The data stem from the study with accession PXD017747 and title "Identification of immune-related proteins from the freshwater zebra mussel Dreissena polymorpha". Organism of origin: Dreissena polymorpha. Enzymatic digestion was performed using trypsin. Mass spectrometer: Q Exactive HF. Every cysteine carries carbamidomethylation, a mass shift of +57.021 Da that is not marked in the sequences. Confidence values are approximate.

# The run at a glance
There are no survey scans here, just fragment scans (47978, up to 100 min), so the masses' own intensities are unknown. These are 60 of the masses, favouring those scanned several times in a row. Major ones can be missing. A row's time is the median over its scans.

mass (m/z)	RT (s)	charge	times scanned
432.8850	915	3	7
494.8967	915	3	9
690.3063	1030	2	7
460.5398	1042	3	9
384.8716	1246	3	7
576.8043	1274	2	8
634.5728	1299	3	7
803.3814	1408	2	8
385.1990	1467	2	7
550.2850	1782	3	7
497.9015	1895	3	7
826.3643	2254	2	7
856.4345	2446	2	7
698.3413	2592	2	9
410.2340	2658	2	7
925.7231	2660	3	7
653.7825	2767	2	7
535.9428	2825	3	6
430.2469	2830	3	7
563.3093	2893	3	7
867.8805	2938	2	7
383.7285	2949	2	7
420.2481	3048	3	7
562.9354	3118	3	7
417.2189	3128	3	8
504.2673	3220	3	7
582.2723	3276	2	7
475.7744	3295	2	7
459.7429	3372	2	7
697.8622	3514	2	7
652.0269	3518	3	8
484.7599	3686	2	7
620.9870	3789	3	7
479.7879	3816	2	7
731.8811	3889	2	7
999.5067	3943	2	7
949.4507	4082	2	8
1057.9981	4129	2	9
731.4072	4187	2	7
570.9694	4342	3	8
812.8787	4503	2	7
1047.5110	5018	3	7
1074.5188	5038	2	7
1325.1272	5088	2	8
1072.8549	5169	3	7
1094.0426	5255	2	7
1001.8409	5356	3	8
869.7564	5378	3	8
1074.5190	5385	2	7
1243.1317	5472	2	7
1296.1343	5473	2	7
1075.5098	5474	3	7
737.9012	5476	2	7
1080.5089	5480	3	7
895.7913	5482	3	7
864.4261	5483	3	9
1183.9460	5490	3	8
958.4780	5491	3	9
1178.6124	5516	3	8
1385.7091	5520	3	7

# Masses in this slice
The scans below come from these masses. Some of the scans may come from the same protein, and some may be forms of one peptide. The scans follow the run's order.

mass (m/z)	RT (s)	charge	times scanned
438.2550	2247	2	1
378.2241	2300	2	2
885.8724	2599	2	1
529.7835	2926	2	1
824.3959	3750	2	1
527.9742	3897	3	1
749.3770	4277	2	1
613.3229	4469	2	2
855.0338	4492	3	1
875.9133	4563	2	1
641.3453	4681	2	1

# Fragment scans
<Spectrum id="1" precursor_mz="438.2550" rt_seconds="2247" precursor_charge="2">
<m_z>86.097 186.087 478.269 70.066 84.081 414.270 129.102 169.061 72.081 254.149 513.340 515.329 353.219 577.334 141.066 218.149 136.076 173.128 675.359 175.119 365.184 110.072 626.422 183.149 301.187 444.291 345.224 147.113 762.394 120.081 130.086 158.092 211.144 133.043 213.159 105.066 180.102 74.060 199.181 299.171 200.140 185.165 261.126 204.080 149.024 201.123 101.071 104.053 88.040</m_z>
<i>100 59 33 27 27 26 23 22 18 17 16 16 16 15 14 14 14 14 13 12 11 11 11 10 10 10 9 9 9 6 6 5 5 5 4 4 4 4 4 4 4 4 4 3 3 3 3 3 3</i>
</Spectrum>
Likeliest peptide: ANLVLM[Oxidation]AK, probability 99%
From: 14-3-3 domain-containing protein (DPMN_086258, A0A9D3YH81)
Fragment annotation: 72.081 = immonium V, 84.081 = immonium K-NH3, 86.097 = immonium L/I, 104.053 = immonium M, 129.102 = y1-H2O, 130.086 = y1-NH3, 147.113 = y1, 158.092 = a2, 169.061 = b2-NH3, 185.165 = int. LV-CO, 186.087 = b2, 200.140 = y2-H2O, 201.123 = y2-NH3, 213.159 = int. LV, 218.149 = y2, 261.126 = int. LM[Oxidation], 299.171 = b3, 301.187 = y3-CH4SO, 365.184 = y3, 414.270 = y4-CH4SO, 478.269 = y4, 513.340 = y5-CH4SO, 577.334 = y5, 626.422 = y6-CH4SO
Probably mixed in: LSCAVIGR (2+), giving 175.119 = y1, 345.224 = y3, 444.291 = y4, 515.329 = y5, 675.359 = y6, 762.394 = y7

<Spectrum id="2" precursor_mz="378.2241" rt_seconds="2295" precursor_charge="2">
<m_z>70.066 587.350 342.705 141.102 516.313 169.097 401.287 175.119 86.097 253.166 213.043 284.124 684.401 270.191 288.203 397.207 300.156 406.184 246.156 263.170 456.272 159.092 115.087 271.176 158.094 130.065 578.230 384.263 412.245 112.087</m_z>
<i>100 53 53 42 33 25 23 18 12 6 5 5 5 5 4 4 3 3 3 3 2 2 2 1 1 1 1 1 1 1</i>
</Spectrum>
Likeliest peptide: APADLIR, probability 50%; alternatively APADIIR, probability 50%
I/L variants: identical fragment masses.
From: Peptidase S1 domain-containing protein (DPMN_016814, A0A9D4NFA6)
Fragment annotation (best match): 70.066 = immonium P, 86.097 = immonium L/I, 112.087 = immonium R-NH3, 141.102 = a2, 158.094 = y1-NH3, 169.097 = b2, 175.119 = y1, 270.191 = y2-H2O, 271.176 = y2-NH3, 284.124 = int. PAD, 288.203 = y2, 300.156 = int. ADL, 342.705 = y6^2, 384.263 = y3-NH3, 397.207 = int. PADL, 401.287 = y3, 516.313 = y4, 587.350 = y5, 684.401 = y6

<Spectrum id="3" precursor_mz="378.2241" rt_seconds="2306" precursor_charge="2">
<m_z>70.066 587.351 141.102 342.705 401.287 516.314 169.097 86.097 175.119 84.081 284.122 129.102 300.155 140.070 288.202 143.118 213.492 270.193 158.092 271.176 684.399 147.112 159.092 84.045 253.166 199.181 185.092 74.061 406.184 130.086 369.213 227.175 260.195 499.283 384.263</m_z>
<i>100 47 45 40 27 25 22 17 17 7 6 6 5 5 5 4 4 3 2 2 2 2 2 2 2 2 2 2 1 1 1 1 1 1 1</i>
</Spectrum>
Likeliest peptide: APADLIR, probability 50%; alternatively APADIIR, probability 50%
I/L variants: identical fragment masses.
From: Peptidase S1 domain-containing protein (DPMN_016814, A0A9D4NFA6)
Fragment annotation (best match): 70.066 = immonium P, 86.097 = immonium L/I, 141.102 = a2, 158.092 = y1-NH3, 169.097 = b2, 175.119 = y1, 199.181 = int. LI-CO, 227.175 = int. LI, 270.193 = y2-H2O, 271.176 = y2-NH3, 284.122 = int. PAD, 288.202 = y2, 300.155 = int. ADL, 342.705 = y6^2, 384.263 = y3-NH3, 401.287 = y3, 499.283 = y4-NH3, 516.314 = y4, 587.351 = y5, 684.399 = y6

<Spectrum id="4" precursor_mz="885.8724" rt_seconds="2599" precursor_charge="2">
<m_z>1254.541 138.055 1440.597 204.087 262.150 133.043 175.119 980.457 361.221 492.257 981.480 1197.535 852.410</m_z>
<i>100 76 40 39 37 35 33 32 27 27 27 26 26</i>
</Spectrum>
Likeliest peptide: LGCGEGGCGACTVMVSR, probability 99%
From: Xanthine dehydrogenase (DPMN_101836, A0A9D4LLS0)
Fragment annotation: 133.043 = immonium C(cam), 175.119 = y1, 262.150 = y2, 361.221 = y3, 492.257 = y4, 852.410 = y7, 980.457 = y9, 1197.535 = y11, 1254.541 = y12, 1440.597 = y14

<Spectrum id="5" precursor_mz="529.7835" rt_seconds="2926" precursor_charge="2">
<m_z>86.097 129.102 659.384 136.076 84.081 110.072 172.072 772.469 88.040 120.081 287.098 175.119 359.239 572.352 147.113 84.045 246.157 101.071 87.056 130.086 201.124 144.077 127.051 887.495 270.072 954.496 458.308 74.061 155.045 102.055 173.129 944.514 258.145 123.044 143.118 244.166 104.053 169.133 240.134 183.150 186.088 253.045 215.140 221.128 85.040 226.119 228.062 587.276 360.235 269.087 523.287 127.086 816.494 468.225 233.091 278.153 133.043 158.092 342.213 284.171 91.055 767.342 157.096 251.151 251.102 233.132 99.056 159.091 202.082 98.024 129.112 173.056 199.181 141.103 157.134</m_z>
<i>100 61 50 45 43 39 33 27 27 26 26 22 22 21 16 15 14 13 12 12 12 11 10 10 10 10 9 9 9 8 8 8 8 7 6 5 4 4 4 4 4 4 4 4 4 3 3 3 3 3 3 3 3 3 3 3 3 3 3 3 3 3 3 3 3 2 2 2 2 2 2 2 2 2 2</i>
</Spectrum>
Likeliest peptide: NGDLSNVLAR, probability 99%
From: Uncharacterized protein (DPMN_100963, A0A9D4LHV8)
Fragment annotation: 86.097 = immonium L/I, 87.056 = a1, 88.040 = immonium D, 129.112 = immonium R, 144.077 = a2, 155.045 = b2-NH3, 158.092 = y1-NH3, 172.072 = b2, 173.056 = int. GD, 173.129 = int. LS-CO, 175.119 = y1, 201.124 = int. LS, 202.082 = int. SN, 246.157 = y2, 269.087 = b3-H2O, 270.072 = b3-NH3, 287.098 = b3, 342.213 = y3-NH3, 359.239 = y3, 458.308 = y4, 572.352 = y5, 659.384 = y6, 772.469 = y7, 887.495 = y8, 944.514 = y9

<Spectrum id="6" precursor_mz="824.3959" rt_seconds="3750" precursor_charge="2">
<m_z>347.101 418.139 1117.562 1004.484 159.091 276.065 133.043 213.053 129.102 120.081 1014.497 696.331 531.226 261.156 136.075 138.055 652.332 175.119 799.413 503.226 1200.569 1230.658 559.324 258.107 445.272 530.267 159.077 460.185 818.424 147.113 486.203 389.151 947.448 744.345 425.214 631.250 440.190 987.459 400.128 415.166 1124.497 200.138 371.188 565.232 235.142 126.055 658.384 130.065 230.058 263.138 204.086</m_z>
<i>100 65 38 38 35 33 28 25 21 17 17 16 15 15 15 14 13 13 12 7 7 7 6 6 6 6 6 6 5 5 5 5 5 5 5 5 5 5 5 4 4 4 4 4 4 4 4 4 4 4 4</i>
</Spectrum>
Likeliest peptide: CDAAIIGECVNALNK, probability 99%
From: PDZ and LIM domain protein Zasp (DPMN_030916, A0A9D4RGT9)
Fragment annotation: 129.102 = y1-H2O, 133.043 = a1, 147.113 = y1, 258.107 = int. DAA, 261.156 = y2, 276.065 = b2, 347.101 = b3, 389.151 = int. ECV, 400.128 = b4-H2O, 418.139 = b4, 445.272 = y4, 460.185 = int. IGEC, 503.226 = a5, 531.226 = b5, 559.324 = y5, 658.384 = y6, 818.424 = y7, 947.448 = y8, 987.459 = y9-NH3, 1004.484 = y9, 1117.562 = y10, 1230.658 = y11

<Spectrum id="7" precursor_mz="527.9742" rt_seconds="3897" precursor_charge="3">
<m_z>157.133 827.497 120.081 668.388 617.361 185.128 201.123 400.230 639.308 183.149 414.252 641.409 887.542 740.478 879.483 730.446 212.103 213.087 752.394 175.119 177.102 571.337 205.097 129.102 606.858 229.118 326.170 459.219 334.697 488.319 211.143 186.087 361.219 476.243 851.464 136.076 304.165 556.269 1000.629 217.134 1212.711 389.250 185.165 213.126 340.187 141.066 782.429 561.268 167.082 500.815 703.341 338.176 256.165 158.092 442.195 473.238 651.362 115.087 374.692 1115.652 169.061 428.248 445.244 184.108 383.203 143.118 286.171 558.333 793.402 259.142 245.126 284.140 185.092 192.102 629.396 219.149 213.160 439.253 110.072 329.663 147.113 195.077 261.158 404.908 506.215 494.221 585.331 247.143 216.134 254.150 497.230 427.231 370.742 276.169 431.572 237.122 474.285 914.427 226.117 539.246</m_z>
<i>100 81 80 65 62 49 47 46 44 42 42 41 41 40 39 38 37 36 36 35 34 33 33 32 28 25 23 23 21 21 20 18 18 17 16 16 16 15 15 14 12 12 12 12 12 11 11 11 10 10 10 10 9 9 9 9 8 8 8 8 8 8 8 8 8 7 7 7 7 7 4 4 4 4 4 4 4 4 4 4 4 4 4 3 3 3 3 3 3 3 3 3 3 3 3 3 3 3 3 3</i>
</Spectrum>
Likeliest peptide: ALANPDLFVLKPQR, probability 99%
From: Glutathione synthetase (DPMN_140667, A0A9D4G854)
Fragment annotation: 120.081 = immonium F, 157.133 = a2, 158.092 = y1-NH3, 175.119 = y1, 185.128 = b2, 256.165 = b3, 326.170 = int. PDL, 370.742 = y6^2, 383.203 = y3-NH3, 400.230 = y3, 473.238 = int. PDLF, 488.319 = int. FVLK, 500.815 = y8^2, 558.333 = y9^2, 606.858 = y10^2, 641.409 = y5, 740.478 = y6, 887.542 = y7, 1000.629 = y8, 1115.652 = y9, 1212.711 = y10

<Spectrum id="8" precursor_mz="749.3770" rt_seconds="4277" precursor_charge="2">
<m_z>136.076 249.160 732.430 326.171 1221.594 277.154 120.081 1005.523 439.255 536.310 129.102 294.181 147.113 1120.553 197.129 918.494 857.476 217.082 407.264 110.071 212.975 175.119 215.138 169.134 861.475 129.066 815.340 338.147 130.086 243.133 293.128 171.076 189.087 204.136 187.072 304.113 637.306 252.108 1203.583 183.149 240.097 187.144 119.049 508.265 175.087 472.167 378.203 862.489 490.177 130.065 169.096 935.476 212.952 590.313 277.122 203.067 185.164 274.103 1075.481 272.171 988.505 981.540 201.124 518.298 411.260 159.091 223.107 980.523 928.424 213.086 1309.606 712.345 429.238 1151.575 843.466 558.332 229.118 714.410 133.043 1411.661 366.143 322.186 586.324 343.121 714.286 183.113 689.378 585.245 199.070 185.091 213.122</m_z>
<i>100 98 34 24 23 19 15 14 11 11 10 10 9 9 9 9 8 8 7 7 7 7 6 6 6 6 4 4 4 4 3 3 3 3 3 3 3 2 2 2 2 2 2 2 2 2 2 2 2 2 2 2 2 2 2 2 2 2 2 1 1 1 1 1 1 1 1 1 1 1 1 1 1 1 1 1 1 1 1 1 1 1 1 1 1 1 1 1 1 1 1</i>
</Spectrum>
Likeliest peptide: YITDSGEPVELFK, probability 99%
From: Uncharacterized protein (DPMN_163188, A0A9D4IU72)
Fragment annotation: 120.081 = immonium F, 129.102 = y1-H2O, 130.086 = y1-NH3, 136.076 = immonium Y, 147.113 = y1, 169.134 = int. PV-CO, 187.072 = int. GE, 187.144 = int. IT-CO, 189.087 = int. TD-CO, 197.129 = int. PV, 199.070 = int. TD-H2O, 201.124 = int. VE-CO, 203.067 = int. DS, 215.138 = int. IT, 217.082 = int. TD, 229.118 = int. VE, 243.133 = int. EL, 249.160 = a2, 274.103 = int. SGE, 277.154 = b2, 294.181 = y2, 304.113 = int. TDS, 326.171 = int. EPV, 378.203 = b3, 407.264 = y3, 439.255 = int. PVEL, 518.298 = y4-H2O, 536.310 = y4, 586.324 = int. PVELF, 714.410 = y6-H2O, 732.430 = y6, 843.466 = y7-H2O, 861.475 = y7, 918.494 = y8, 988.505 = y9-NH3, 1005.523 = y9, 1120.553 = y10, 1203.583 = y11-H2O, 1221.594 = y11

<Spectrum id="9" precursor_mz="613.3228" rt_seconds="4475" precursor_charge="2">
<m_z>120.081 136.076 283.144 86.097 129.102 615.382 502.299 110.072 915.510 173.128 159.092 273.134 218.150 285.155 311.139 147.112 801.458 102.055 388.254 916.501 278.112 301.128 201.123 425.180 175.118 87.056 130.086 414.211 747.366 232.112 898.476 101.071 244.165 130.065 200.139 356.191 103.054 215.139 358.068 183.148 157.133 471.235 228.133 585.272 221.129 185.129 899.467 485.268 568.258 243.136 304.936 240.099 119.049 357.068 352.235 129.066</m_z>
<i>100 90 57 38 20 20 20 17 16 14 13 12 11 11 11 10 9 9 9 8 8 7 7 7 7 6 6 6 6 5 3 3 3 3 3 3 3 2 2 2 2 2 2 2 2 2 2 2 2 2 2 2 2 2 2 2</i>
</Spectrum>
Likeliest peptide: FYNWINGIAK, probability 99%
From: Peptidase S1 domain-containing protein (DPMN_016814, A0A9D4NFA6)
Fragment annotation: 86.097 = immonium L/I, 87.056 = immonium N, 120.081 = immonium F, 129.102 = y1-H2O, 130.086 = y1-NH3, 136.076 = immonium Y, 147.112 = y1, 157.133 = int. IA-CO, 159.092 = immonium W, 185.129 = int. IA, 200.139 = y2-H2O, 201.123 = y2-NH3, 218.150 = y2, 228.133 = int. IN, 243.136 = y5-NH3^2, 273.134 = int. NW-CO, 278.112 = int. YN, 283.144 = a2, 285.155 = int. ING, 301.128 = int. NW, 311.139 = b2, 356.191 = int. NGIA, 388.254 = y4, 414.211 = int. NWI, 425.180 = b3, 471.235 = int. WING, 485.268 = y5-NH3, 502.299 = y5, 615.382 = y6, 801.458 = y7, 898.476 = y8-NH3, 915.510 = y8

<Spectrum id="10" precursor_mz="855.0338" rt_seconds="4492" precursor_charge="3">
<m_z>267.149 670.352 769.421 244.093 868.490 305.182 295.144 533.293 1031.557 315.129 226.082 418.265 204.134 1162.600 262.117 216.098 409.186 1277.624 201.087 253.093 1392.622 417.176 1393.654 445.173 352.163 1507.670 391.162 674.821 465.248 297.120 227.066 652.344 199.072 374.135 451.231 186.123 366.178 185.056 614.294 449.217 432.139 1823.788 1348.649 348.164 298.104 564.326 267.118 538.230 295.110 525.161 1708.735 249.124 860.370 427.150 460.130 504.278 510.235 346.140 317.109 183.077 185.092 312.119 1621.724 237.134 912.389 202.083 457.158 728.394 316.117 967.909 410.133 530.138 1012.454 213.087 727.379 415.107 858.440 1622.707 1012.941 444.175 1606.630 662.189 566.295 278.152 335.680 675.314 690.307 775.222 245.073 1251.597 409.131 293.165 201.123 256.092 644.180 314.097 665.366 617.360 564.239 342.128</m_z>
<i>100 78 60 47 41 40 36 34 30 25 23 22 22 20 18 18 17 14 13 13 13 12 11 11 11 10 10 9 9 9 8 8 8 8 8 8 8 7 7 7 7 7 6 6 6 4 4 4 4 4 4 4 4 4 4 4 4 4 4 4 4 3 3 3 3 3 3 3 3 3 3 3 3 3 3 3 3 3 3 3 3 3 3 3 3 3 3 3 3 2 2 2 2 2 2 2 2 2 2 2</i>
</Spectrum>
Likeliest peptide: unknown

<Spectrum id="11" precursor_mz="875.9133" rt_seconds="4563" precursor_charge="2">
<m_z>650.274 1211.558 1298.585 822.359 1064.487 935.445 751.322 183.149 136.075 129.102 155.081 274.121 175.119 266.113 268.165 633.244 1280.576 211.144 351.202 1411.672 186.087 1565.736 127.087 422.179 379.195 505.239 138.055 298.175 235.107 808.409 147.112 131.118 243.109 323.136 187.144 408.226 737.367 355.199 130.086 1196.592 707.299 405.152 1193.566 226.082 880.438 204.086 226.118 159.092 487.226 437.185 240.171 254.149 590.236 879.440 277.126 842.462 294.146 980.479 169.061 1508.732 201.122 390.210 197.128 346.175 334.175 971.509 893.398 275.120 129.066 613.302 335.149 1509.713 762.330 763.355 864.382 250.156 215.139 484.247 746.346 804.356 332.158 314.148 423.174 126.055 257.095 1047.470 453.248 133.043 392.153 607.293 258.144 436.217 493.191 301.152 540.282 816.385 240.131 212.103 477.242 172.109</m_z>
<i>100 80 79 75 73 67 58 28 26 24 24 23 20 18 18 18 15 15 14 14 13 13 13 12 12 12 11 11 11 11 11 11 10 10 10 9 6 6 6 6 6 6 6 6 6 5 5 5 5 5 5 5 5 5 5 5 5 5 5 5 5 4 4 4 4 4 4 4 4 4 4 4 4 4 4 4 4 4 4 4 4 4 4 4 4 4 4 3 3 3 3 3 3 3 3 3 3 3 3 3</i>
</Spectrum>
Likeliest peptide: GQGPLSFELATPMSCR, probability 99%
From: Uncharacterized protein (DPMN_163188, A0A9D4IU72)
Fragment annotation: 127.087 = int. GP-CO, 133.043 = immonium C(cam), 155.081 = int. GP, 169.061 = b2-NH3, 175.119 = y1, 183.149 = int. PL-CO, 186.087 = b2, 201.122 = int. LS, 211.144 = int. PL, 226.082 = b3-NH3, 235.107 = int. SF, 243.109 = b3, 268.165 = int. GPL, 298.175 = int. PLS, 323.136 = b4-NH3, 335.149 = y2, 355.199 = int. GPLS, 405.152 = y3-NH3, 422.179 = y3, 436.217 = b5-NH3, 453.248 = b5, 540.282 = b6, 633.244 = y5-NH3, 650.274 = y5, 746.346 = y13-NH3^2, 751.322 = y6, 804.356 = y7-H2O, 816.385 = b8, 822.359 = y7, 935.445 = y8, 1047.470 = y9-NH3, 1064.487 = y9, 1211.558 = y10, 1280.576 = y11-H2O, 1298.585 = y11, 1411.672 = y12, 1508.732 = y13, 1565.736 = y14
Probably mixed in: LCYVALDFEQEM[Oxidation]QTAASSSSLEK (3+), giving 147.112 = y1, 274.121 = b2, 437.185 = b3, 607.293 = b5, 737.367 = y7, 808.409 = y8, 879.440 = y9

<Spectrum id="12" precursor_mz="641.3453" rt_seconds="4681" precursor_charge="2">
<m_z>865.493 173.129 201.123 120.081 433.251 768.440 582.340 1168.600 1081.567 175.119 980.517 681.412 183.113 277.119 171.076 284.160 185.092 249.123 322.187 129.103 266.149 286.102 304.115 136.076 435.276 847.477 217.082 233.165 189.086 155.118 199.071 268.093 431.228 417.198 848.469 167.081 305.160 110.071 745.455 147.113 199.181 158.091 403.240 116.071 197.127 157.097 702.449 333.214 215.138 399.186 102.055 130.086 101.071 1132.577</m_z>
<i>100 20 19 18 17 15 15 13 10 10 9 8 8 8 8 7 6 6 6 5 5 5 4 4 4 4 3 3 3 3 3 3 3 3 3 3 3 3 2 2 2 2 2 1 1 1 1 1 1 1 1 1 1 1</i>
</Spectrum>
Likeliest peptide: ISTDPSVFIFR, probability 99%
From: Alpha-macroglobulin receptor-binding domain-containing protein (DPMN_022707, A0A9D4NQI4)
Fragment annotation: 120.081 = immonium F, 157.097 = int. PS-CO, 158.091 = y1-NH3, 167.081 = int. PS-H2O, 171.076 = int. ST-H2O, 173.129 = a2, 175.119 = y1, 183.113 = b2-H2O, 185.092 = int. PS, 189.086 = int. ST, 199.071 = int. TD-H2O, 201.123 = b2, 217.082 = int. TD, 284.160 = b3-H2O, 286.102 = int. STD-H2O, 304.115 = int. STD, 305.160 = y2-NH3, 322.187 = y2, 399.186 = b4-H2O, 417.198 = b4, 431.228 = int. PSVF, 433.251 = y7^2, 435.276 = y3, 582.340 = y4, 681.412 = y5, 768.440 = y6, 847.477 = y7-H2O, 848.469 = y7-NH3, 865.493 = y7, 980.517 = y8, 1081.567 = y9, 1168.600 = y10

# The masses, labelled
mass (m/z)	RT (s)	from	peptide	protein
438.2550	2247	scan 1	ANLVLM[Oxidation]AK	14-3-3 domain-containing protein (A0A9D3YH81)
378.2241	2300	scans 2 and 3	APADLIR (I or L uncertain)	Peptidase S1 domain-containing protein (A0A9D4NFA6)
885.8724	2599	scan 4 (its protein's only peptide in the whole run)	LGCGEGGCGACTVMVSR	Xanthine dehydrogenase (A0A9D4LLS0) (rests on one peptide)
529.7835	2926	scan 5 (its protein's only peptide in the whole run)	NGDLSNVLAR	Uncharacterized protein (A0A9D4LHV8) (rests on one peptide)
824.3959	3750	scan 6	CDAAIIGECVNALNK	PDZ and LIM domain protein Zasp (A0A9D4RGT9)
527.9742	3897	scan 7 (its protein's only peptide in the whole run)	ALANPDLFVLKPQR	Glutathione synthetase (A0A9D4G854) (rests on one peptide)
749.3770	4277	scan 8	YITDSGEPVELFK	Uncharacterized protein (A0A9D4IU72)
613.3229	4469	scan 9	FYNWINGIAK	Peptidase S1 domain-containing protein (A0A9D4NFA6)
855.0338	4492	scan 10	unlabelled	-
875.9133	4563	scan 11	GQGPLSFELATPMSCR	Uncharacterized protein (A0A9D4IU72)
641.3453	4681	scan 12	ISTDPSVFIFR	Alpha-macroglobulin receptor-binding domain-containing protein (A0A9D4NQI4)

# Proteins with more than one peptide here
- Scans 2, 3 and 9: 2 peptides of Peptidase S1 domain-containing protein (DPMN_016814, A0A9D4NFA6). These scans cover residues 110-116 and 283-292 of its 305 residues.
- Scans 8 and 11: 2 peptides of Uncharacterized protein (DPMN_163188, A0A9D4IU72). These scans cover residues 57-69 and 133-148 of its 243 residues.